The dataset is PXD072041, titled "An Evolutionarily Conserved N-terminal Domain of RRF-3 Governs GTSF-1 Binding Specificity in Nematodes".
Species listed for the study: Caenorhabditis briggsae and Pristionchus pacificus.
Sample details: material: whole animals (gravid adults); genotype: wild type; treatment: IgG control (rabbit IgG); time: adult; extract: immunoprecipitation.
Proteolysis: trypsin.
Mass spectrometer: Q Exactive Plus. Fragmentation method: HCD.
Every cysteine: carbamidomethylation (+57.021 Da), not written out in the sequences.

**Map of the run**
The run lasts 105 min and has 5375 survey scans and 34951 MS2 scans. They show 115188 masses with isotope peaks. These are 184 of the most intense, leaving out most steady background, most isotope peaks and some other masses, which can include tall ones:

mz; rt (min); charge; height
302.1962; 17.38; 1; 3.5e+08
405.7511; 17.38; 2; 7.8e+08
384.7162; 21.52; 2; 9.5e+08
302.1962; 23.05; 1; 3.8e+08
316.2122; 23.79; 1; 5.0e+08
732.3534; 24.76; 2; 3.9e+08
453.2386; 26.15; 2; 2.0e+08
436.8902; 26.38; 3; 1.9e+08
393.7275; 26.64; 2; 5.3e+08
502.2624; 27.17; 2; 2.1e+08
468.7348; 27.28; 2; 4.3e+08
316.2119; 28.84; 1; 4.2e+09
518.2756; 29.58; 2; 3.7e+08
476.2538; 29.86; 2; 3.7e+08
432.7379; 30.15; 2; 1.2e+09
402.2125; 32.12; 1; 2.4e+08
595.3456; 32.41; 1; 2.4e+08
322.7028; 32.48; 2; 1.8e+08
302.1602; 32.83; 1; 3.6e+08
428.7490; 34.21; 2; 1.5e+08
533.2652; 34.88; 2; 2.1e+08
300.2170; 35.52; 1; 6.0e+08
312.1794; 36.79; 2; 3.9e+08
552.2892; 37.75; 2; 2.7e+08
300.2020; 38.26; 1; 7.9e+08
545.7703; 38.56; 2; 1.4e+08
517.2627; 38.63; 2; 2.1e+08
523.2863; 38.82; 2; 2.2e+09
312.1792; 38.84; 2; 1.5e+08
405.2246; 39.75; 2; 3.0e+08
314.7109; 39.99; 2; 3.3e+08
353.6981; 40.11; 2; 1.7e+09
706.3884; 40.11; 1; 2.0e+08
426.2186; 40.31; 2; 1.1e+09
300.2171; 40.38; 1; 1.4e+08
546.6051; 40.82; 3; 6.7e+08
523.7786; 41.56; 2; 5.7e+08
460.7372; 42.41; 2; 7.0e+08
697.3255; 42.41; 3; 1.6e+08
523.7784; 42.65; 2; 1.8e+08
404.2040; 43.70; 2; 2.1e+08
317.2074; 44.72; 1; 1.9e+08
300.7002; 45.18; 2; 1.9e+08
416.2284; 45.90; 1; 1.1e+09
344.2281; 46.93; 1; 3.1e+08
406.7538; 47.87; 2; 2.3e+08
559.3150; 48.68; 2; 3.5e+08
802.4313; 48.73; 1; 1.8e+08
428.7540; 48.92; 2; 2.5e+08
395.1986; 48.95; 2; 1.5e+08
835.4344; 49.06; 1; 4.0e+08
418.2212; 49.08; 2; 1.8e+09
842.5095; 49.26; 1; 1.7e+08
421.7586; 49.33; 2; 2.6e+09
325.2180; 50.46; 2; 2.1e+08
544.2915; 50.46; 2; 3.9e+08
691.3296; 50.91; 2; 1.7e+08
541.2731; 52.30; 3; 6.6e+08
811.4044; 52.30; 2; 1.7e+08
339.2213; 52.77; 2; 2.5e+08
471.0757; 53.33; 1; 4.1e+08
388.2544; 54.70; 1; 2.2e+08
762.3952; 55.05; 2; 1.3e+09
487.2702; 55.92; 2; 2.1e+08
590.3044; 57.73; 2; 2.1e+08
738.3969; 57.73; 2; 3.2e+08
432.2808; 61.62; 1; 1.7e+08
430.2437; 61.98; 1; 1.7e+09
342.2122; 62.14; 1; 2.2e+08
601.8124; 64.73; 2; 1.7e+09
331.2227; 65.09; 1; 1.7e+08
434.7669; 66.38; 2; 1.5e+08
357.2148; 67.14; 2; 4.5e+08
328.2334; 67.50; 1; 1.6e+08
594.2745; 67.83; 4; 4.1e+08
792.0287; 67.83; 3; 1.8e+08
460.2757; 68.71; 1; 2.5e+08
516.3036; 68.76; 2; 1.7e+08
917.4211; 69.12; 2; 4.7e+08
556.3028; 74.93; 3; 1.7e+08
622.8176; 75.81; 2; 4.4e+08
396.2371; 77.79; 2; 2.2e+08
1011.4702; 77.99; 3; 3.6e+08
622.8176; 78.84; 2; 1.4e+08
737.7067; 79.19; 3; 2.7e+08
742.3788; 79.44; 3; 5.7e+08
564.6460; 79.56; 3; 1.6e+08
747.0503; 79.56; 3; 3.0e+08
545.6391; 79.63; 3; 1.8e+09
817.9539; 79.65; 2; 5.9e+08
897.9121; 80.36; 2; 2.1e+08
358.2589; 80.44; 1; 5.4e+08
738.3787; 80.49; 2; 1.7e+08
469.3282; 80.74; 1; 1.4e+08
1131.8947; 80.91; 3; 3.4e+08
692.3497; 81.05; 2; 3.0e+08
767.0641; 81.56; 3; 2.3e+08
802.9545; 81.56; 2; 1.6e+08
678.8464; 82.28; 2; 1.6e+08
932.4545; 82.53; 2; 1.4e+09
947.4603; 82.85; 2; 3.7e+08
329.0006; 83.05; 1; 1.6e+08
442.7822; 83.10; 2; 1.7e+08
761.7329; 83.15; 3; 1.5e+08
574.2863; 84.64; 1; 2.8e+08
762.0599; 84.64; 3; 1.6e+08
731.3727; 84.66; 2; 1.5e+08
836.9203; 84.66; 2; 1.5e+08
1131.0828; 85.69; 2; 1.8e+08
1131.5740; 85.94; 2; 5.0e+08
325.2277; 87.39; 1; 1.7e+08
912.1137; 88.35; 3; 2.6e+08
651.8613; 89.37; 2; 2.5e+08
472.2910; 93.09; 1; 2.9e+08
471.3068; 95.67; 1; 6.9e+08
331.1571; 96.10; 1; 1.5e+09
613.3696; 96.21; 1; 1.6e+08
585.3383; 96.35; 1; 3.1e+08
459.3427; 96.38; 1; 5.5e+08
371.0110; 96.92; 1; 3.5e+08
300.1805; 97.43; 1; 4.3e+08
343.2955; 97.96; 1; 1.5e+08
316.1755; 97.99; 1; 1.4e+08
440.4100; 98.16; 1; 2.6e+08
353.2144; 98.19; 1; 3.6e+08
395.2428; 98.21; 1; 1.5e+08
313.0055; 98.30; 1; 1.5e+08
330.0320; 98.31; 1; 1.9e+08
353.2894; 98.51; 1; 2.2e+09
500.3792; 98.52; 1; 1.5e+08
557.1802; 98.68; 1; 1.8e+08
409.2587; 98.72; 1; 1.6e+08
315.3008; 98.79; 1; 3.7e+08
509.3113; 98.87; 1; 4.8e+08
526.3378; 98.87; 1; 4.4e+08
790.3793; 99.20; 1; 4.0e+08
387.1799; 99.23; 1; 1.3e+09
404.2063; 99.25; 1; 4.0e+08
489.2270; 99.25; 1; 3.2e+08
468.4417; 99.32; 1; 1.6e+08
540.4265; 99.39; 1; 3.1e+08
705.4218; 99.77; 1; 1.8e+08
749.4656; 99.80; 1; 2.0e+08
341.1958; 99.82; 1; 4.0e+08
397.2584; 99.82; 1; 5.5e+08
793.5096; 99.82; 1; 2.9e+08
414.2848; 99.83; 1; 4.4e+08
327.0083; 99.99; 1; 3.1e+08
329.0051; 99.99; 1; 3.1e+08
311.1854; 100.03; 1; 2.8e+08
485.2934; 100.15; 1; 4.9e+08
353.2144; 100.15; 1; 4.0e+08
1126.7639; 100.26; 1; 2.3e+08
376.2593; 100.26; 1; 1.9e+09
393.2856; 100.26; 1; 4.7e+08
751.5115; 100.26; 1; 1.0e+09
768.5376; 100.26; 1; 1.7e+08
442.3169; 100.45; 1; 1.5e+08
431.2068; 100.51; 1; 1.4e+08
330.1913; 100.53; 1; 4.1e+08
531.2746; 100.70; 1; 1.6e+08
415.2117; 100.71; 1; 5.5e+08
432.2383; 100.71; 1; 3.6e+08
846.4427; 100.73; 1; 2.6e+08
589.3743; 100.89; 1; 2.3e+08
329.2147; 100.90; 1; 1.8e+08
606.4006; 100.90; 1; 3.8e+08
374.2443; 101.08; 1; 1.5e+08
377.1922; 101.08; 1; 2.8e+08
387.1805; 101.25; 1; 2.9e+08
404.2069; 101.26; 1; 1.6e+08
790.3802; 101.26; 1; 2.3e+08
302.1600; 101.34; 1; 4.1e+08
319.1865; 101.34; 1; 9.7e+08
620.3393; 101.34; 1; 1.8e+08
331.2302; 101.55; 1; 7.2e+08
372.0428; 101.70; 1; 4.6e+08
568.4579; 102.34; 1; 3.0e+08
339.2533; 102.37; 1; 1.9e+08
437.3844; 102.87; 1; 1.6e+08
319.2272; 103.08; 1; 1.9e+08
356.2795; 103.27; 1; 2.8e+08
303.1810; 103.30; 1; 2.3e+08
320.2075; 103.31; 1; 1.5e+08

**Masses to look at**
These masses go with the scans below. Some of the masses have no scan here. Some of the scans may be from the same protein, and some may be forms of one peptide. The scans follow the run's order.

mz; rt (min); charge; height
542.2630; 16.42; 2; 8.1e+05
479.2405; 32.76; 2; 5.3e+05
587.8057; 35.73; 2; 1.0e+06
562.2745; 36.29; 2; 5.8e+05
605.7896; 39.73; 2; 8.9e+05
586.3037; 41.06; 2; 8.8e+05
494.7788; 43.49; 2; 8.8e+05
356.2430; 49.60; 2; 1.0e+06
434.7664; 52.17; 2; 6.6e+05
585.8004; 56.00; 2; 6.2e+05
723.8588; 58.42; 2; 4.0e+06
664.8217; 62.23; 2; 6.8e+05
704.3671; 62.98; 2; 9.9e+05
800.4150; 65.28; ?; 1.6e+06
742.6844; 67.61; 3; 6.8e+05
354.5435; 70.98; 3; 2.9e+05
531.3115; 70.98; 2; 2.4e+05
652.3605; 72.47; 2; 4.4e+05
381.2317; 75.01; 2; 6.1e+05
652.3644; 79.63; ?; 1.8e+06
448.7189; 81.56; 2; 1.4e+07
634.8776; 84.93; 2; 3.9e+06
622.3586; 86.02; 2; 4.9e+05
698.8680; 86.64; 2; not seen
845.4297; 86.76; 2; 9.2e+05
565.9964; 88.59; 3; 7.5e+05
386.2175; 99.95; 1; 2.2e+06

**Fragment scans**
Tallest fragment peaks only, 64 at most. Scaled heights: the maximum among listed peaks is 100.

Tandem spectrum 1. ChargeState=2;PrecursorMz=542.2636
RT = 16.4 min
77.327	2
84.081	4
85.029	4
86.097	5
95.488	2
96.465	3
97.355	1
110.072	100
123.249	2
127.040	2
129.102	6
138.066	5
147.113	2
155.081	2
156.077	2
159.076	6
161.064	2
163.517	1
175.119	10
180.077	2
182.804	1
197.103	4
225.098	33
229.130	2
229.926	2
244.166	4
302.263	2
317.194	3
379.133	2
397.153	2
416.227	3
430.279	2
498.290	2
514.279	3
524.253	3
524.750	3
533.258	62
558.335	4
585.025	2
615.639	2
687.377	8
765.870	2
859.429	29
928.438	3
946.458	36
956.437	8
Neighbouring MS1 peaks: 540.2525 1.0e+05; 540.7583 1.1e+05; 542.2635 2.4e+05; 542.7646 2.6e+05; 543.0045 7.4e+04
Marked peaks: imm(L/I) = 86.097; imm(H) = 110.072; y1+ = 175.119; a2+ = 197.103; b2+ = 225.098; y2-NH3+ = 229.130; y3+ = 317.194; b4-H2O+ = 379.133; b4+ = 397.153; y4+ = 430.279; prec-H2O++ = 533.258; y5+ = 558.335; y6+ = 687.377; y8+ = 859.429; y9-H2O+ = 928.438; y9+ = 946.458
Likeliest peptide: HSGDEQLAAR
Confidence: firm

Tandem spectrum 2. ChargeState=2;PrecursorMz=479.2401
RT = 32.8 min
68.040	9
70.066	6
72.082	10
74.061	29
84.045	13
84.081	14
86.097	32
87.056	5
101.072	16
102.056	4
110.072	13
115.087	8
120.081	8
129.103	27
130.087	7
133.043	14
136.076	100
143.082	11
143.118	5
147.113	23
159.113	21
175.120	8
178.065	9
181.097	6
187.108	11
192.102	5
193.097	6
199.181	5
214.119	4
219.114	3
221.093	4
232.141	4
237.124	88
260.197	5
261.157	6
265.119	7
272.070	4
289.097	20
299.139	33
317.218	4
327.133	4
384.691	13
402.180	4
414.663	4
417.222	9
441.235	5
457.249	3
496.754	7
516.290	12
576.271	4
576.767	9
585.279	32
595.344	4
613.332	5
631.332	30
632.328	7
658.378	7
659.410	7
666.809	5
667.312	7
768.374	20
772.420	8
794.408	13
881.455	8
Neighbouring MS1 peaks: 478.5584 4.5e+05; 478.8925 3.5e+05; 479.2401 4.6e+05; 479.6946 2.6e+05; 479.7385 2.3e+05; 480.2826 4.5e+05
Marked peaks: imm(E-H2O) = 84.045; imm(K-NH3) = 84.081; imm(L/I) = 86.097; imm(N) = 87.056; imm(Q) = 101.072; imm(E) = 102.056; y1-H2O+ = 129.103; y1-NH3+ = 130.087; imm(Y) = 136.076; y1+ = 147.113; y2+ = 261.157; a2+ = 299.139; b2+ = 327.133; y5-H2O+ = 613.332; y5+ = 631.332; y6+ = 794.408
Likeliest peptide: YYEQLNK
Confidence: good
Probable co-eluting peptide: TYCQIHDVGQGR (3+), giving y1+ = 175.120; y2+ = 232.141; b2+ = 265.119; y4+ = 417.222; y5+ = 516.290; y7+ = 768.374; y8+ = 881.455

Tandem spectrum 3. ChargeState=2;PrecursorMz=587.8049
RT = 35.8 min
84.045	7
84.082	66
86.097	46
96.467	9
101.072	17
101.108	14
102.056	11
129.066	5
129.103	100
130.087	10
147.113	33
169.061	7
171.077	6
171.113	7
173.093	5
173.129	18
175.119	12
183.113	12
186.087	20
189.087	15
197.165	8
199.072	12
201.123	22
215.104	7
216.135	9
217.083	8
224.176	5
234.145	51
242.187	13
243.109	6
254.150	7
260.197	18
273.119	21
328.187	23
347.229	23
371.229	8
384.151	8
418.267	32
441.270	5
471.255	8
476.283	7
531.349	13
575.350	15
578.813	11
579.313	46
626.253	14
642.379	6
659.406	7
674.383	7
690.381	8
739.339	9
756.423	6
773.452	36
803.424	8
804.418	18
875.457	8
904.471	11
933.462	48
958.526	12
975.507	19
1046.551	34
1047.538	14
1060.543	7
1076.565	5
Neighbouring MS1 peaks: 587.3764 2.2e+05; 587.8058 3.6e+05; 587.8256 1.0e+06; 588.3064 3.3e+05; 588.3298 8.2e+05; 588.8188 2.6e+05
Marked peaks: imm(E-H2O) = 84.045; imm(K-NH3) = 84.082; imm(L/I) = 86.097; imm(Q) = 101.072; imm(K) = 101.108; a1+ = 102.056; y1-H2O+ = 129.103; y1-NH3+ = 130.087; y1+ = 147.113; a2+ = 189.087; b2-H2O+ = 199.072; y2-H2O+ = 216.135; b2+ = 217.083; y2+ = 234.145; int(SGQ) = 273.119; y3+ = 347.229; b4-H2O+ = 384.151; y4+ = 418.267; y9-NH3++ = 471.255; y5+ = 531.349; b6-H2O+ = 626.253; y6-NH3+ = 642.379; y6+ = 659.406; b7-H2O+ = 739.339; y7-NH3+ = 756.423; y7+ = 773.452; y9+ = 958.526
Likeliest peptide: ESGQNQLALSK
Confidence: firm
Probable co-eluting peptide: KLENDVTISR (2+), giving y1+ = 175.119; b2+ = 242.187; b3+ = 371.229; y4+ = 476.283; y5+ = 575.350; y6+ = 690.381; y7+ = 804.418; y8+ = 933.462; y9+ = 1046.551

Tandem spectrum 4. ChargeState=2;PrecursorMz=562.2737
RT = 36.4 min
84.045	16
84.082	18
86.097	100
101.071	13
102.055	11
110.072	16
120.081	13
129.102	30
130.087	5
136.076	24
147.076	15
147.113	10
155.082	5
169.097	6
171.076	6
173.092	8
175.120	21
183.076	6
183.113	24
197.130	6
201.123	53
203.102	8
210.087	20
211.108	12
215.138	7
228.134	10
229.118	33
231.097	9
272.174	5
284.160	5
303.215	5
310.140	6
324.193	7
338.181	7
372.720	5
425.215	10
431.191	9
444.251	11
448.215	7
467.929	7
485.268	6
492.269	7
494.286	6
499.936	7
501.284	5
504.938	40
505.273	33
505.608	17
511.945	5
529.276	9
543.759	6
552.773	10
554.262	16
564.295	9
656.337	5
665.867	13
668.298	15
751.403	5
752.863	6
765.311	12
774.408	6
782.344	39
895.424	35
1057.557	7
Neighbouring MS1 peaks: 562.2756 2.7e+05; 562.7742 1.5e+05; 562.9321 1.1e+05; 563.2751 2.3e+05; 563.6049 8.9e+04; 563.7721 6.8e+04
Marked peaks: imm(E-H2O) = 84.045; imm(L/I) = 86.097; a1+ = 102.055; imm(Y) = 136.076; y1+ = 175.120; a2+ = 201.123; b2-H2O+ = 211.108; int(LN) = 228.134; b2+ = 229.118; b3-H2O+ = 324.193; y2+ = 338.181; y3+ = 425.215; y7++ = 448.215; y4+ = 554.262; y5+ = 668.298; y6-NH3+ = 765.311; y6+ = 782.344; y7+ = 895.424
Likeliest peptide: EVLNNESYR
Confidence: firm

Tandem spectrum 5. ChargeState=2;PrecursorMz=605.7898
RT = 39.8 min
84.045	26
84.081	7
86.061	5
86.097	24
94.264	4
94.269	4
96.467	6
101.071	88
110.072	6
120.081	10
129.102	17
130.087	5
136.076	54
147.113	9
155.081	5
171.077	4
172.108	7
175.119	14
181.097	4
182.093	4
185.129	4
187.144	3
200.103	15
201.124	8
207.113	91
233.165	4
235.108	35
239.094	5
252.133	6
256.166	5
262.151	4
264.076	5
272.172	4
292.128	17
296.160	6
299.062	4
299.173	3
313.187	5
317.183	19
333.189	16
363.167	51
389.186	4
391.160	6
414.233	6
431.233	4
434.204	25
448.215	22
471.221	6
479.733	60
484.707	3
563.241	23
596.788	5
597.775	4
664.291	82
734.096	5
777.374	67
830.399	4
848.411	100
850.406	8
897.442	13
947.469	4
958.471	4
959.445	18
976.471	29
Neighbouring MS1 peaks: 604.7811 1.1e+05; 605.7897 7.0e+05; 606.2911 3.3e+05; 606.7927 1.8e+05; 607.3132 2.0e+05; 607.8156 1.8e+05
Marked peaks: imm(Q-NH3) = 84.045; imm(L/I) = 86.097; imm(Q) = 101.071; imm(Y) = 136.076; int(QA-CO) = 172.108; y1+ = 175.119; int(AL) = 185.129; int(QA) = 200.103; a2+ = 207.113; b2+ = 235.108; y2+ = 262.151; int(YQ) = 292.128; int(QAL) = 313.187; y3+ = 333.189; b3+ = 363.167; y7++ = 389.186; int(QALT) = 414.233; b4+ = 434.204; y4+ = 448.215; y9-H2O++ = 479.733; y5+ = 563.241; prec-H2O++ = 596.788; y6+ = 664.291; y7+ = 777.374; y8-H2O+ = 830.399; y8+ = 848.411; y9-NH3+ = 959.445; y9+ = 976.471
Likeliest peptide: AYQALTDDASR
Confidence: firm

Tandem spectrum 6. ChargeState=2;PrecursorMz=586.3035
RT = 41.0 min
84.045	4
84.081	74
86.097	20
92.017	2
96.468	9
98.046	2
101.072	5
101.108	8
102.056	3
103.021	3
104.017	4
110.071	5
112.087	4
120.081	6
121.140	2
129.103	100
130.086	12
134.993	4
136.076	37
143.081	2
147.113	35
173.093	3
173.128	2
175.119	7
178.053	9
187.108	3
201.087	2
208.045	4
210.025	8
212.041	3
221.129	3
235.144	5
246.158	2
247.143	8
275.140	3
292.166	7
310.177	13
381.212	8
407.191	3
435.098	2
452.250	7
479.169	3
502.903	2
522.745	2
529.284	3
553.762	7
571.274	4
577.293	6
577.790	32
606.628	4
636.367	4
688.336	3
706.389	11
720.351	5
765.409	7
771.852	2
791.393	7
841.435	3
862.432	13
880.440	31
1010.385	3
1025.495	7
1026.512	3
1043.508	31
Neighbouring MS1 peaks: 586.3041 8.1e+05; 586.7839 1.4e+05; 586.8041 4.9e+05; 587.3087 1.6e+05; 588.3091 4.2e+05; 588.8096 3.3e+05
Marked peaks: imm(E-H2O) = 84.045; imm(K-NH3) = 84.081; imm(L/I) = 86.097; a1+ = 101.108; imm(E) = 102.056; y1-H2O+ = 129.103; y1-NH3+ = 130.086; imm(Y) = 136.076; int(AA) = 143.081; y1+ = 147.113; int(EA-CO) = 173.093; int(EA) = 201.087; b2-NH3+ = 275.140; b2+ = 292.166; y2+ = 310.177; y3+ = 381.212; b3+ = 407.191; y4+ = 452.250; prec-H2O++ = 577.293; prec-NH3++ = 577.790; y6+ = 636.367; b6+ = 720.351; y7+ = 765.409; b7+ = 791.393; b8+ = 862.432; y8+ = 880.440; b9+ = 1025.495; y9+ = 1043.508
Likeliest peptide: KYDEAIAAYK
Confidence: firm

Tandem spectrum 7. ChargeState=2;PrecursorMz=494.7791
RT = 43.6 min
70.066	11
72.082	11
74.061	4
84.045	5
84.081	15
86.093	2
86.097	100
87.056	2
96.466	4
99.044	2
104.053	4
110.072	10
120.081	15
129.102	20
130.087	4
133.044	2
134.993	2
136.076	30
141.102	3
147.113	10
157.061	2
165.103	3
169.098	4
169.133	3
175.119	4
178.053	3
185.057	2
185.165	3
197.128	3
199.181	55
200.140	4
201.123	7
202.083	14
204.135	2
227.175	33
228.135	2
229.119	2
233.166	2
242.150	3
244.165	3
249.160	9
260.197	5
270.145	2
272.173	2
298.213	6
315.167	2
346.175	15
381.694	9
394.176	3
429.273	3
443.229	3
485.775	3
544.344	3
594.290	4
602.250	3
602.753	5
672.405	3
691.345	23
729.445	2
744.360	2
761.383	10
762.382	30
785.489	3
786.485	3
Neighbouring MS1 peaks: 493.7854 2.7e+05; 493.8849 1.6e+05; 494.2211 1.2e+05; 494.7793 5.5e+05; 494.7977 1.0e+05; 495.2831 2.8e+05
Marked peaks: imm(P) = 70.066; imm(V) = 72.082; imm(T) = 74.061; imm(K-NH3) = 84.081; imm(L/I) = 86.097; y1-H2O+ = 129.102; y1-NH3+ = 130.087; imm(C(cam)) = 133.044; int(AP-CO) = 141.102; y1+ = 147.113; int(AP) = 169.098; int(PV-CO) = 169.133; int(PV) = 197.128; a2+ = 199.181; int(VT) = 201.123; b2+ = 227.175; b3+ = 298.213; y6++ = 346.175; y7++ = 381.694; y3+ = 394.176; prec-H2O++ = 485.775; y5+ = 594.290; y6+ = 691.345; y7+ = 762.382
Likeliest peptide: LIAPVTSCK
Confidence: firm

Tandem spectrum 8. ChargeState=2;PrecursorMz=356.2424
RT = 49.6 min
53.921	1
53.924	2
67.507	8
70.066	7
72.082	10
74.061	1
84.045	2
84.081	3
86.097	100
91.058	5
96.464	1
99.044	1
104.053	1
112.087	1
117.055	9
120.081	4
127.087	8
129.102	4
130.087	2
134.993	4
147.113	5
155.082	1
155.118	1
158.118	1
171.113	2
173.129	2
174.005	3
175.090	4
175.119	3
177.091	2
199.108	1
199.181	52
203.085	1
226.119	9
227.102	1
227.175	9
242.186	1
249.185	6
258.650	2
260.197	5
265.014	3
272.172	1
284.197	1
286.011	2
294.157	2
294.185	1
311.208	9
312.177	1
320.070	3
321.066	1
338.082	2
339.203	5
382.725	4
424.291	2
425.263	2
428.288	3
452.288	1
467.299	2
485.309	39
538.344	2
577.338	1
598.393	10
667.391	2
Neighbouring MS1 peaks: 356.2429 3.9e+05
Marked peaks: imm(P) = 70.066; imm(K-NH3) = 84.081; imm(L/I) = 86.097; int(GP-CO) = 127.087; y1-H2O+ = 129.102; y1-NH3+ = 130.087; y1+ = 147.113; int(GP) = 155.082; int(IG) = 171.113; a2+ = 199.181; int(GPA) = 226.119; b2+ = 227.175; y2-H2O+ = 242.186; y2+ = 260.197; b3+ = 284.197; int(IGPA) = 339.203; a5+ = 424.291; y4+ = 428.288; b5+ = 452.288; y5+ = 485.309; y6+ = 598.393
Likeliest peptide: LIGPALK
Confidence: good

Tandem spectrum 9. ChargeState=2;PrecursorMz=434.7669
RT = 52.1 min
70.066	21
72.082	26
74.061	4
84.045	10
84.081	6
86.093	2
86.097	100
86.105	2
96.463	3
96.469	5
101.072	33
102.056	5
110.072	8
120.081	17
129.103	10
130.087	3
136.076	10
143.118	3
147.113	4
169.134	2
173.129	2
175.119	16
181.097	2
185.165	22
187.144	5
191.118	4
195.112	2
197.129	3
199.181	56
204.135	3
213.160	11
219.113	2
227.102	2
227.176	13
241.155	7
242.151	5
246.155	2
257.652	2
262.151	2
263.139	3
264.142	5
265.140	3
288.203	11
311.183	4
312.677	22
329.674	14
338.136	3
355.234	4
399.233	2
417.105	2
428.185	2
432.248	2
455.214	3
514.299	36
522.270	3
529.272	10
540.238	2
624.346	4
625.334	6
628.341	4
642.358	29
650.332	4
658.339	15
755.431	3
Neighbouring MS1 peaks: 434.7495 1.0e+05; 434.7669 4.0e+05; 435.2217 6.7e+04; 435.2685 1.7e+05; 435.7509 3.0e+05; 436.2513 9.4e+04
Marked peaks: imm(P) = 70.066; imm(E-H2O) = 84.045; imm(L/I) = 86.097; imm(Q) = 101.072; imm(E) = 102.056; y1+ = 175.119; a2+ = 199.181; int(PE) = 227.102; b2+ = 227.176; int(IQ) = 242.151; y4++ = 257.652; y2+ = 288.203; y5-H2O++ = 312.677; b3+ = 355.234; y3-H2O+ = 399.233; y4+ = 514.299; y5-H2O+ = 624.346; y5-NH3+ = 625.334; y5+ = 642.358
Likeliest peptide: LIQPELR
Confidence: speculative
Also possible: LIQPEIR (speculative); LLQPELR (speculative)

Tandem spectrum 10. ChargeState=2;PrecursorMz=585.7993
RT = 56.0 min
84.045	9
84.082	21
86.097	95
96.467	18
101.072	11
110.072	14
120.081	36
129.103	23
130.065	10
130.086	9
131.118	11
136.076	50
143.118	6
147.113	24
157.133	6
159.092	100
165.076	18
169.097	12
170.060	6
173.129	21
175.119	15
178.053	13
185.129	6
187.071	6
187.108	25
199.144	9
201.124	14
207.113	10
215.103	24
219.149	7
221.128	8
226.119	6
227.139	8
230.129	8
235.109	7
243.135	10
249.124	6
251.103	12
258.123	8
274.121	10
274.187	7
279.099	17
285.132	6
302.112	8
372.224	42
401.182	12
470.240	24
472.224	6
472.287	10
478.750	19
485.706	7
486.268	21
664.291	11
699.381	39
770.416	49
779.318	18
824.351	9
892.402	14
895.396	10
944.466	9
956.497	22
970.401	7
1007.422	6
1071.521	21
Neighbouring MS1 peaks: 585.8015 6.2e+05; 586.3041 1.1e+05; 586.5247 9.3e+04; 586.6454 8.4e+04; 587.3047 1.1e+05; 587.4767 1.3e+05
Marked peaks: imm(Q-NH3) = 84.045; imm(K-NH3) = 84.082; imm(Q) = 101.072; y1-H2O+ = 129.103; y1-NH3+ = 130.086; y1+ = 147.113; imm(W) = 159.092; a2+ = 187.108; b2+ = 215.103; y3+ = 372.224; b3+ = 401.182; y8-NH3++ = 470.240; b4+ = 472.224; y8++ = 478.750; y4+ = 486.268; y6+ = 699.381; y7+ = 770.416; y8+ = 956.497; y9+ = 1071.521
Likeliest peptide: VDWANVNPQK
Confidence: firm

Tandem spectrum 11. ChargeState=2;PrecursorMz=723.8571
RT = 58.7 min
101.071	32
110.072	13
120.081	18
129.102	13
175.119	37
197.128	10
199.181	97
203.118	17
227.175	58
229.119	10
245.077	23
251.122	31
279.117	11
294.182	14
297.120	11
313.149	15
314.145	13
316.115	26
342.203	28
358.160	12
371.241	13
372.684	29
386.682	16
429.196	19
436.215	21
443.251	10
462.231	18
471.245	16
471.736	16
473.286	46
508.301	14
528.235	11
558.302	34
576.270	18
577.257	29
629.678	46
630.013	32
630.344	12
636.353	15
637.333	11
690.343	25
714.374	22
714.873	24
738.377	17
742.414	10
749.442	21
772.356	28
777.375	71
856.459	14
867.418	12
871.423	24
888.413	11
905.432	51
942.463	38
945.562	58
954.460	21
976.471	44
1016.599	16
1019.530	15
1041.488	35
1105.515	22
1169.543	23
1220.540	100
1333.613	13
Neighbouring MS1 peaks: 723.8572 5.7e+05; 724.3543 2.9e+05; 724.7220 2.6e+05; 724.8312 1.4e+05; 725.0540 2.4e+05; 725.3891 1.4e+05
Marked peaks: imm(Q) = 101.071; y1+ = 175.119; a2+ = 199.181; b2+ = 227.175; int(DEA) = 316.115; b3+ = 342.203; int(LDE) = 358.160; int(LDEA) = 429.196; a4+ = 443.251; y4+ = 462.231; b4+ = 471.245; y5+ = 577.257; y6+ = 690.343; y7+ = 777.375; y8-NH3+ = 888.413; y8+ = 905.432; y9+ = 976.471; y10+ = 1105.515; y11+ = 1220.540; y12+ = 1333.613
Likeliest peptide: ILDEAQSLDTADR
Confidence: firm
Probable co-eluting peptide: FMQSSETADIYR (2+), giving b2+ = 279.117; y5+ = 637.333; y6+ = 738.377; y7+ = 867.418; y8+ = 954.460; y9+ = 1041.488; y10+ = 1169.543

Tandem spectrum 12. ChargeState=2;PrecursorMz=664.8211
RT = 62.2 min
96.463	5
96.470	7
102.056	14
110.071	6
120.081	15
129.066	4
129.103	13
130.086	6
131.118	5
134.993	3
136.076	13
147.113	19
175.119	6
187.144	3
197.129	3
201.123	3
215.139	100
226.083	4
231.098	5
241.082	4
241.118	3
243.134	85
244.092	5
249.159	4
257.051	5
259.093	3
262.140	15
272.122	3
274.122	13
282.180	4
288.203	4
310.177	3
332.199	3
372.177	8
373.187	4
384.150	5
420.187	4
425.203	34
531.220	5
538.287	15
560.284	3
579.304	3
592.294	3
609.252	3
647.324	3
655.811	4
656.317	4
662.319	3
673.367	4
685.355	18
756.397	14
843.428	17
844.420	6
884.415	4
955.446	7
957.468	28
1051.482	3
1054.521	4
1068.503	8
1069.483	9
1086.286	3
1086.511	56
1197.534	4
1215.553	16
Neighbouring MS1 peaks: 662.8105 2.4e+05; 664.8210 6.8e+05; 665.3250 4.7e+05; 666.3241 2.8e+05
Marked peaks: imm(E) = 102.056; imm(F) = 120.081; y1-H2O+ = 129.103; y1-NH3+ = 130.086; imm(Y) = 136.076; y1+ = 147.113; a2+ = 215.139; int(EN-H2O) = 226.083; int(EE-CO) = 231.098; int(EE-H2O) = 241.082; b2+ = 243.134; int(EN) = 244.092; int(EE) = 259.093; y2+ = 262.140; int(AFI) = 332.199; b3+ = 372.177; int(NSAF) = 420.187; y3+ = 425.203; y4+ = 538.287; prec-H2O++ = 655.811; prec-H2O++ M+1 = 656.317; y5+ = 685.355; y6+ = 756.397; y7+ = 843.428; y8+ = 957.468; y9-H2O+ = 1068.503; y9-NH3+ = 1069.483; y9+ = 1086.511; y10-H2O+ = 1197.534; y10+ = 1215.553
Likeliest peptide: LEENSAFIYDK
Confidence: firm

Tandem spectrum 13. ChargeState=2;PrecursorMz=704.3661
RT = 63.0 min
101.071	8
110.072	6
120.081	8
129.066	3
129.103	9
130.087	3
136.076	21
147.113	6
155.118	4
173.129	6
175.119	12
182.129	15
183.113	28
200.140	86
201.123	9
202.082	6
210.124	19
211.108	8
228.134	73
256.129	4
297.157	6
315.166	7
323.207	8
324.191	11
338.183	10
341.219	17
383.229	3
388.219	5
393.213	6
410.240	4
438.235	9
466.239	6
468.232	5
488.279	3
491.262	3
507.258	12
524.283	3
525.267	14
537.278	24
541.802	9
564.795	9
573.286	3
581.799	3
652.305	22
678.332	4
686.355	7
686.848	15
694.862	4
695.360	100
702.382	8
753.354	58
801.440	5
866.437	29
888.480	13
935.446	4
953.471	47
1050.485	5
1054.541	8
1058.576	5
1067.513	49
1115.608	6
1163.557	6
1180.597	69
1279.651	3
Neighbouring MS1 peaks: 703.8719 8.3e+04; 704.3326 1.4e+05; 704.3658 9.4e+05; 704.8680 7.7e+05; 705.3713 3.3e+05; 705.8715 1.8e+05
Marked peaks: a1+ = 101.071; imm(Y) = 136.076; int(SL-CO) = 173.129; y1+ = 175.119; int(SL-H2O) = 183.113; a2+ = 200.140; int(SL) = 201.123; int(NS) = 202.082; b2-H2O+ = 210.124; b2-NH3+ = 211.108; b2+ = 228.134; int(LNS-H2O) = 297.157; int(LNS) = 315.166; b3-H2O+ = 323.207; b3-NH3+ = 324.191; y2+ = 338.183; b3+ = 341.219; b4-NH3+ = 438.235; y3+ = 466.239; y8-H2O++ = 468.232; b5-H2O+ = 524.283; b5-NH3+ = 525.267; y4+ = 537.278; y10-H2O++ = 581.799; y5+ = 652.305; prec-H2O++ = 695.360; y6+ = 753.354; y7+ = 866.437; y8+ = 953.471; y9-NH3+ = 1050.485; y9+ = 1067.513; y10+ = 1180.597
Likeliest peptide: QVLNSLTDAQYR
Confidence: firm
Probable co-eluting peptide: AGYGGLSVSVQGPSK (2+), giving b2+ = 129.066; y1+ = 147.113; y4+ = 388.219; y7+ = 702.382; y9+ = 888.480; y12+ = 1115.608

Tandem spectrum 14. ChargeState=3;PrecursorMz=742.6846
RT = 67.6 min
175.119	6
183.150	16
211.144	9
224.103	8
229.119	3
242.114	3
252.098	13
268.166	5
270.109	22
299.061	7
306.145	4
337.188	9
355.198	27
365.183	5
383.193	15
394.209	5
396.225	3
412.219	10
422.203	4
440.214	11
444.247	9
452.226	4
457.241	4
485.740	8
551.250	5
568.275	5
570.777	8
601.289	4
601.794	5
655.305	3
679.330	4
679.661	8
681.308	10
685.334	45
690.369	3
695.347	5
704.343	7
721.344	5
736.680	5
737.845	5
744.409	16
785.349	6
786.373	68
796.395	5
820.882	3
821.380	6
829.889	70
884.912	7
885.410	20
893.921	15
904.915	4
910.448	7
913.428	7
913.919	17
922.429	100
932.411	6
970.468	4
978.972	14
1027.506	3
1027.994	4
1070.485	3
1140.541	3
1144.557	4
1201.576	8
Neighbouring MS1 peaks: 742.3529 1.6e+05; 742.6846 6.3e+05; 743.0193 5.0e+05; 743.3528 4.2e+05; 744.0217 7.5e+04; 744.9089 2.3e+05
Marked peaks: none
Likeliest peptide: no reliable match

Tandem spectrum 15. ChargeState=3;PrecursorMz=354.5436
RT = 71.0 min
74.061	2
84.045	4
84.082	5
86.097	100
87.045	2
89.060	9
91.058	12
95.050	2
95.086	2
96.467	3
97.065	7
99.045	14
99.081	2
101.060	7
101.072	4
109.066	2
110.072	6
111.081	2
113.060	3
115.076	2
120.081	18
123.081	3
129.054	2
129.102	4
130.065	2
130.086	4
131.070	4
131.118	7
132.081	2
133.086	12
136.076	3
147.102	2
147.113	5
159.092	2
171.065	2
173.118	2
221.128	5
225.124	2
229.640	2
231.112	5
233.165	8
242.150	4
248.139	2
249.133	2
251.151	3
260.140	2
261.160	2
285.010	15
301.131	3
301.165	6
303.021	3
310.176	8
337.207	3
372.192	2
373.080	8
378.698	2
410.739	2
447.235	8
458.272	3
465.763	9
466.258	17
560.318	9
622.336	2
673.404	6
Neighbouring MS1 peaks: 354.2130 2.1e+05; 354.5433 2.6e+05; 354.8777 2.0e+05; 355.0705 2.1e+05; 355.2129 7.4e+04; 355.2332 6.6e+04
Marked peaks: y1++ = 74.061; imm(Q-NH3) = 84.045; imm(K-NH3) = 84.082; imm(L/I) = 86.097; imm(Q) = 101.072; imm(H) = 110.072; imm(F) = 120.081; y1-H2O+ = 129.102; y1-NH3+ = 130.086; imm(Y) = 136.076; y1+ = 147.113; b2-NH3+ = 225.124; int(FL-CO) = 233.165; b2+ = 242.150; int(LH) = 251.151; int(FL) = 261.160; int(HY) = 301.131; y2+ = 310.176; y5++ = 337.207; b3-NH3+ = 372.192; y6++ = 410.739; y3+ = 447.235; y7-NH3++ = 466.258; y4+ = 560.318; y5+ = 673.404
Likeliest peptide: IQFLLHYK
Confidence: firm

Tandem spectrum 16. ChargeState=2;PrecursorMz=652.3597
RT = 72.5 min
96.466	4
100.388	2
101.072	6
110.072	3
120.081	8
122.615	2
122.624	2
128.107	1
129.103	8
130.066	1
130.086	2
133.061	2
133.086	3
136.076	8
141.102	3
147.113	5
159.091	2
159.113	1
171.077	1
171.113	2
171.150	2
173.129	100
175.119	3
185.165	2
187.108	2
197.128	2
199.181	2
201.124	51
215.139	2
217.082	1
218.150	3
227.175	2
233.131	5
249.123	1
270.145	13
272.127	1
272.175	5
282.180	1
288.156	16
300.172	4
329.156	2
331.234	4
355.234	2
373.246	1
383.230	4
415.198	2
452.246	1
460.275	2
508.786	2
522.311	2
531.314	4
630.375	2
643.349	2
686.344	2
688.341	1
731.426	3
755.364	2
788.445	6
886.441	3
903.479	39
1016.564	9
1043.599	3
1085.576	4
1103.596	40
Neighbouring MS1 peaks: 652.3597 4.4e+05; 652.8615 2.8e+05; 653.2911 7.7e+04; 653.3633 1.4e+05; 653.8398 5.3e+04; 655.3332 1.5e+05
Marked peaks: y1-H2O+ = 129.103; y1-NH3+ = 130.086; y1+ = 147.113; int(VS-CO) = 159.113; int(VA) = 171.113; a2+ = 173.129; int(VS) = 187.108; b2+ = 201.124; y2+ = 218.150; b3-H2O+ = 270.145; b3+ = 288.156; y3+ = 331.234; b4-H2O+ = 383.230; y9++ = 452.246; y4+ = 460.275; y10++ = 508.786; y5+ = 531.314; prec-H2O++ = 643.349; y7+ = 731.426; y8+ = 788.445; y9+ = 903.479; y10+ = 1016.564; y11-H2O+ = 1085.576; y11+ = 1103.596
Likeliest peptide: TVSLN[Deamidated]GTVAEIAK
Confidence: firm

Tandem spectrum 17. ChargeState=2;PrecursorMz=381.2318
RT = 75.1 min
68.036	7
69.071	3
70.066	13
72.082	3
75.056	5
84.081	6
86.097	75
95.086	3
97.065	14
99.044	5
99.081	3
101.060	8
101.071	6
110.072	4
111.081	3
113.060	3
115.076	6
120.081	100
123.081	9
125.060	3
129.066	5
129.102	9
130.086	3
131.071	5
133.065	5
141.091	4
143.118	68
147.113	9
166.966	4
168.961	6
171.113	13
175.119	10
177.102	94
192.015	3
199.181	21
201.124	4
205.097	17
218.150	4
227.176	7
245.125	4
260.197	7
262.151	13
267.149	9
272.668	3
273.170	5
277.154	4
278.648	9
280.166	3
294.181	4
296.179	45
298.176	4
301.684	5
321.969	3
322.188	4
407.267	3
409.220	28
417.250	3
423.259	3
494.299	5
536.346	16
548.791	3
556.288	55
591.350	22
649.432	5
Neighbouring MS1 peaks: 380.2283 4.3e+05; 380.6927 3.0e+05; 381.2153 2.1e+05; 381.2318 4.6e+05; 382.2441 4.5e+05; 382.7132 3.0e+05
Marked peaks: imm(P) = 70.066; imm(K-NH3) = 84.081; imm(L/I) = 86.097; imm(F) = 120.081; y1-H2O+ = 129.102; y1-NH3+ = 130.086; a2+ = 143.118; y1+ = 147.113; b2+ = 171.113; int(SL) = 201.124; y2-NH3+ = 277.154; int(IPS-H2O) = 280.166; y2+ = 294.181; y5++ = 296.179; int(IPS) = 298.176; y3+ = 407.267; y4+ = 494.299; y5+ = 591.350
Likeliest peptide: GIPSLFK
Confidence: good

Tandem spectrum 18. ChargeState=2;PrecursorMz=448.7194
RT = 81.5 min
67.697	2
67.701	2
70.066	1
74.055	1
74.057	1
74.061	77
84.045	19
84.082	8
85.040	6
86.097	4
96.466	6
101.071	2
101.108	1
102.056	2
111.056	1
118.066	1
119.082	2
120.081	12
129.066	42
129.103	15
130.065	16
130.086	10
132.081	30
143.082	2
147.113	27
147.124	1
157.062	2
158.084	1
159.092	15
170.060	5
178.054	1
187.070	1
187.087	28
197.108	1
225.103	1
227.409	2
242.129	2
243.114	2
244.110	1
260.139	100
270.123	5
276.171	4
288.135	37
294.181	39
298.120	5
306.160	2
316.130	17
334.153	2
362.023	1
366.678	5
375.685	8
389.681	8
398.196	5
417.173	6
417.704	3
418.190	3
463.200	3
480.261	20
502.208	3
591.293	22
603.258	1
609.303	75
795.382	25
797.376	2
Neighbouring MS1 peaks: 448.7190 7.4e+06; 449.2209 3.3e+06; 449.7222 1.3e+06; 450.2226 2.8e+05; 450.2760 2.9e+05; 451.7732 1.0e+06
Marked peaks: none
Likeliest peptide: unidentified

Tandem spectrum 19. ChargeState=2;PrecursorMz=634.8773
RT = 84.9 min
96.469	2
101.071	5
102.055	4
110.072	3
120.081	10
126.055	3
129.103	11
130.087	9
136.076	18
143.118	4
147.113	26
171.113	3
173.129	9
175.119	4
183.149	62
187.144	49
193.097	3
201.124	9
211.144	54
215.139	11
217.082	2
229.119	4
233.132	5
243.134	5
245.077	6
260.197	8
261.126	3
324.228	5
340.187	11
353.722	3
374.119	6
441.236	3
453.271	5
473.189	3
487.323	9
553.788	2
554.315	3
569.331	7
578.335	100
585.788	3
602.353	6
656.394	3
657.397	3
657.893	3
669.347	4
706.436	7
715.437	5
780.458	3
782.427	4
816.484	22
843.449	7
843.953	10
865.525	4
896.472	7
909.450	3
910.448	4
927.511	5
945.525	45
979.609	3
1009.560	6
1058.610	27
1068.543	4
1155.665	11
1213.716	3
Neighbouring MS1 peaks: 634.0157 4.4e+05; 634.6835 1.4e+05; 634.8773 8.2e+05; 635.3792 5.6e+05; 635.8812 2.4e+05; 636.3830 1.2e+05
Marked peaks: imm(E) = 102.055; y1-H2O+ = 129.103; y1-NH3+ = 130.087; y1+ = 147.113; a2+ = 183.149; int(TI-CO) = 187.144; int(ID-CO) = 201.124; b2+ = 211.144; int(TI) = 215.139; int(ID) = 229.119; int(IE) = 243.134; y2+ = 260.197; b3+ = 324.228; int(PIE) = 340.187; int(PIET) = 441.236; b4+ = 453.271; y4+ = 487.323; b5+ = 554.315; y10-H2O++ = 569.331; y10++ = 578.335; y5+ = 602.353; int(PIETID) = 669.347; y6+ = 715.437; b7+ = 782.427; y7+ = 816.484; b8+ = 896.472; y8-H2O+ = 927.511; y8+ = 945.525; b9+ = 1009.560; y9+ = 1058.610; y10+ = 1155.665
Likeliest peptide: IPIETIDNLIK
Confidence: firm

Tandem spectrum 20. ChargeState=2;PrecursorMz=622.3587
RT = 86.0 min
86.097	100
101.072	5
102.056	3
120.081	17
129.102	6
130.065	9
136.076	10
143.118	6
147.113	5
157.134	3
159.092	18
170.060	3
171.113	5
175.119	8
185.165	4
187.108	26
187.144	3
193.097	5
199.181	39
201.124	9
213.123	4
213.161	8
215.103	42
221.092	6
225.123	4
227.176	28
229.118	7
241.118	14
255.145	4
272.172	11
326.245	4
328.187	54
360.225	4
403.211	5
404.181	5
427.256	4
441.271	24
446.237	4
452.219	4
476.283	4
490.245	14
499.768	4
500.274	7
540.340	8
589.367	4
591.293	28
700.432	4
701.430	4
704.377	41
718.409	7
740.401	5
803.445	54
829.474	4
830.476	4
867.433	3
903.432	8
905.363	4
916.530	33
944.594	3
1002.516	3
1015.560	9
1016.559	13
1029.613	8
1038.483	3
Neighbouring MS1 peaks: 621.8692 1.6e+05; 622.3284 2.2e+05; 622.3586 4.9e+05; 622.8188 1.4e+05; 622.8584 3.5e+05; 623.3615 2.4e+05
Marked peaks: imm(L/I) = 86.097; y1+ = 175.119; int(VI-CO) = 185.165; a2+ = 187.108; int(II-CO) = 199.181; int(VI) = 213.161; b2+ = 215.103; int(II) = 227.176; y2-NH3+ = 255.145; y2+ = 272.172; int(VII) = 326.245; b3+ = 328.187; y3+ = 403.211; b4+ = 441.271; y4+ = 490.245; b5+ = 540.340; y5+ = 591.293; y6+ = 704.377; y7+ = 803.445; y8+ = 916.530; y9+ = 1029.613
Likeliest peptide: DVIIVLTSMPR
Confidence: firm

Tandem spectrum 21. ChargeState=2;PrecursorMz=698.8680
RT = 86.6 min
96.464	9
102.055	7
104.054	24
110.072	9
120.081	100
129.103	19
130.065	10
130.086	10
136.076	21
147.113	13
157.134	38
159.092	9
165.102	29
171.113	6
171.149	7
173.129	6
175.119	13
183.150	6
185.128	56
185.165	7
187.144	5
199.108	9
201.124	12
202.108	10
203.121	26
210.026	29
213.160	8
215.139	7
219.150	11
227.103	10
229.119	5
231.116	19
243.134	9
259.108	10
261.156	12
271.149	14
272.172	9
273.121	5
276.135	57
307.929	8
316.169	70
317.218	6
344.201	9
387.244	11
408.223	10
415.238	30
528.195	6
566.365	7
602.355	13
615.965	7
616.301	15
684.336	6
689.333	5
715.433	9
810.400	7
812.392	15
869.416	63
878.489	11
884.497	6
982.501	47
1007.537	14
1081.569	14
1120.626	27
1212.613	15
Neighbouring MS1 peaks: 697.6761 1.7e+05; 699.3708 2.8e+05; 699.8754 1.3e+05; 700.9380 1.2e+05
Marked peaks: imm(E) = 102.055; imm(M) = 104.054; imm(F) = 120.081; y1-H2O+ = 129.103; y1-NH3+ = 130.086; y1+ = 147.113; a2+ = 157.134; int(LG) = 171.113; b2+ = 185.128; int(VL-CO) = 185.165; int(MV-CO) = 203.121; int(VL) = 213.160; int(MV) = 231.116; y2+ = 261.156; int(GAF) = 276.135; b3+ = 316.169; int(IMV) = 344.201; a4+ = 387.244; y3+ = 408.223; b4+ = 415.238; y5+ = 684.336; y7+ = 812.392; y8+ = 869.416; y9+ = 982.501; y10+ = 1081.569; y11+ = 1212.613
Likeliest peptide: AIMVLGGAFEFNK
Confidence: firm

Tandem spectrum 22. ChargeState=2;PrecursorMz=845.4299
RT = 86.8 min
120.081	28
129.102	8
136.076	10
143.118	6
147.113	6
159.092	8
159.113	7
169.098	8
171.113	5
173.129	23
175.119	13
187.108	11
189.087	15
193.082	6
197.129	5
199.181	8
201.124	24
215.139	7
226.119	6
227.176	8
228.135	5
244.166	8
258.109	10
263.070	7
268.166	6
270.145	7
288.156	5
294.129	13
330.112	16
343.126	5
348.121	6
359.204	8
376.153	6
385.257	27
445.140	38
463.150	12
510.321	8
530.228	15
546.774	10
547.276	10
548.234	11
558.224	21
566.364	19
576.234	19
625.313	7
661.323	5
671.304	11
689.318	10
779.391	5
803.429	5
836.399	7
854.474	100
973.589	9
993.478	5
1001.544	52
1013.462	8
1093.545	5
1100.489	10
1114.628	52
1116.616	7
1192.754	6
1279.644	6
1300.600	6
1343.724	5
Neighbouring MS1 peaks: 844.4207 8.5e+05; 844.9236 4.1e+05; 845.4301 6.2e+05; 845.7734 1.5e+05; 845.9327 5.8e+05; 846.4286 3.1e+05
Marked peaks: imm(F) = 120.081; int(GI-CO) = 143.118; int(GI) = 171.113; y1+ = 175.119; int(IL-CO) = 199.181; int(IL) = 227.176; int(M[Oxidation]D) = 263.070; b3-H2O+ = 330.112; b3+ = 348.121; int(M[Oxidation]DI) = 376.153; y3+ = 385.257; b4-H2O+ = 445.140; b4+ = 463.150; b5-H2O+ = 558.224; b5+ = 576.234; a6+ = 661.323; b6-H2O+ = 671.304; b6+ = 689.318; y8+ = 854.474; y9+ = 1001.544; y10+ = 1114.628
Likeliest peptide: EAM[Oxidation]DILFPSGIDPIR
Confidence: firm

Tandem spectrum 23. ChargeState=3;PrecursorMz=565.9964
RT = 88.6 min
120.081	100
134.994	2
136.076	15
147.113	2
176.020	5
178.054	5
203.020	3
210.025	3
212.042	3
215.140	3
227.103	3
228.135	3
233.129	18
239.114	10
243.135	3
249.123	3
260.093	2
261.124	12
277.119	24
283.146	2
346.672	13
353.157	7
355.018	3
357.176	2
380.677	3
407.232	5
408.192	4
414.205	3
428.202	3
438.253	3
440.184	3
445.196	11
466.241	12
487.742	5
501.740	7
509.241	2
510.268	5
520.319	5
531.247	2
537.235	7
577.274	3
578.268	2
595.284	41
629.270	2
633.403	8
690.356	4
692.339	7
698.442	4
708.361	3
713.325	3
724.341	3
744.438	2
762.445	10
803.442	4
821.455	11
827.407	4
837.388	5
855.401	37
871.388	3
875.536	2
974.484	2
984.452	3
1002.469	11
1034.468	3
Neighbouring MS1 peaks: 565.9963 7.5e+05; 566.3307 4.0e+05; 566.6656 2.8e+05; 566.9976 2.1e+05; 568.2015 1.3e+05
Marked peaks: y1+ = 147.113; y3+ = 407.232; b5+ = 510.268; y4+ = 520.319; y5+ = 633.403; b7-H2O+ = 690.356; y6-CH4SO+ = 698.442; b7+ = 708.361; y6-H2O+ = 744.438; y6+ = 762.445; b8-H2O+ = 803.442; b8+ = 821.455; y7+ = 875.536
Likeliest peptide: ALSHTPTLIELLM[Oxidation]IK
Confidence: good

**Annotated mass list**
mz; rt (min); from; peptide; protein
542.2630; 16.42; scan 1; HSGDEQLAAR; Lissencephaly-1 homolog (A0A2A6CQT5)
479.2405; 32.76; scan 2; YYEQLNK; Lissencephaly-1 homolog (A0A2A6CQT5)
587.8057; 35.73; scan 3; ESGQNQLALSK; Lissencephaly-1 homolog (A0A2A6CQT5)
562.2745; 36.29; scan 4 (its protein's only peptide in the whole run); EVLNNESYR; glucuronosyltransferase (A0A2A6B6W2) (rests on one peptide)
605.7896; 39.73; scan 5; AYQALTDDASR; Dnj-29 (A0A2A6CEL0)
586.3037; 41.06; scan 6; KYDEAIAAYK; Lissencephaly-1 homolog (A0A2A6CQT5)
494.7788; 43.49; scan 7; LIAPVTSCK; Dnj-29 (A0A2A6CEL0)
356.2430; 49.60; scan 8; LIGPALK; Lissencephaly-1 homolog (A0A2A6CQT5)
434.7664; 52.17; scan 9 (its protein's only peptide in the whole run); LIQPELR (only a guess); Frm-1 (A0A2A6BUI2), if the peptide is right (rests on one peptide)
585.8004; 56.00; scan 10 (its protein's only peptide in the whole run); VDWANVNPQK; Metalloendopeptidase (A0A2A6BFQ1) (rests on one peptide)
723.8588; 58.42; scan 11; ILDEAQSLDTADR; Lissencephaly-1 homolog (A0A2A6CQT5)
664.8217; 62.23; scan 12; LEENSAFIYDK; Lissencephaly-1 homolog (A0A2A6CQT5)
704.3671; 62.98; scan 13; QVLNSLTDAQYR; Dnj-29 (A0A2A6CEL0)
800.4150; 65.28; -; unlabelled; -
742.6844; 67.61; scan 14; unlabelled; -
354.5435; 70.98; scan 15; IQFLLHYK; Lissencephaly-1 homolog (A0A2A6CQT5)
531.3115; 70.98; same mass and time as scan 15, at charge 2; IQFLLHYK; Lissencephaly-1 homolog (A0A2A6CQT5)
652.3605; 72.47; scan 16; TVSLN[Deamidated]GTVAEIAK; Lissencephaly-1 homolog (A0A2A6CQT5)
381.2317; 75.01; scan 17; GIPSLFK; Lissencephaly-1 homolog (A0A2A6CQT5)
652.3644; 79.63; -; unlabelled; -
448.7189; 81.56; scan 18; unlabelled; -
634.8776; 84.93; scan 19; IPIETIDNLIK; Dnj-29 (A0A2A6CEL0)
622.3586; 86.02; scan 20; DVIIVLTSMPR; Dnj-29 (A0A2A6CEL0)
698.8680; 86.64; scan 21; AIMVLGGAFEFNK; Dnj-29 (A0A2A6CEL0)
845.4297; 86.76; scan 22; EAM[Oxidation]DILFPSGIDPIR; Lissencephaly-1 homolog (A0A2A6CQT5)
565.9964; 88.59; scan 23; ALSHTPTLIELLM[Oxidation]IK; Lissencephaly-1 homolog (A0A2A6CQT5)
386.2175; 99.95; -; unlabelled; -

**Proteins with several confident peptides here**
- Scans 1, 2, 3, 6, 8, 11, 12, 15, 16, 17, 22 and 23: 12 peptides of Lissencephaly-1 homolog (WBGene00278409, A0A2A6CQT5, Pristionchus pacificus). These scans cover residues 956-965, 1062-1083, 1120-1126, 1183-1189, 1255-1261, 1266-1280, 1286-1308 and 1571-1606 of its 1717 residues.
- Scans 5, 7, 13, 19, 20 and 21: 6 peptides of Dnj-29 (WBGene00094457, A0A2A6CEL0, Pristionchus pacificus). These scans cover residues 149-159, 247-259, 353-363, 414-436 and 666-674 of its 755 residues.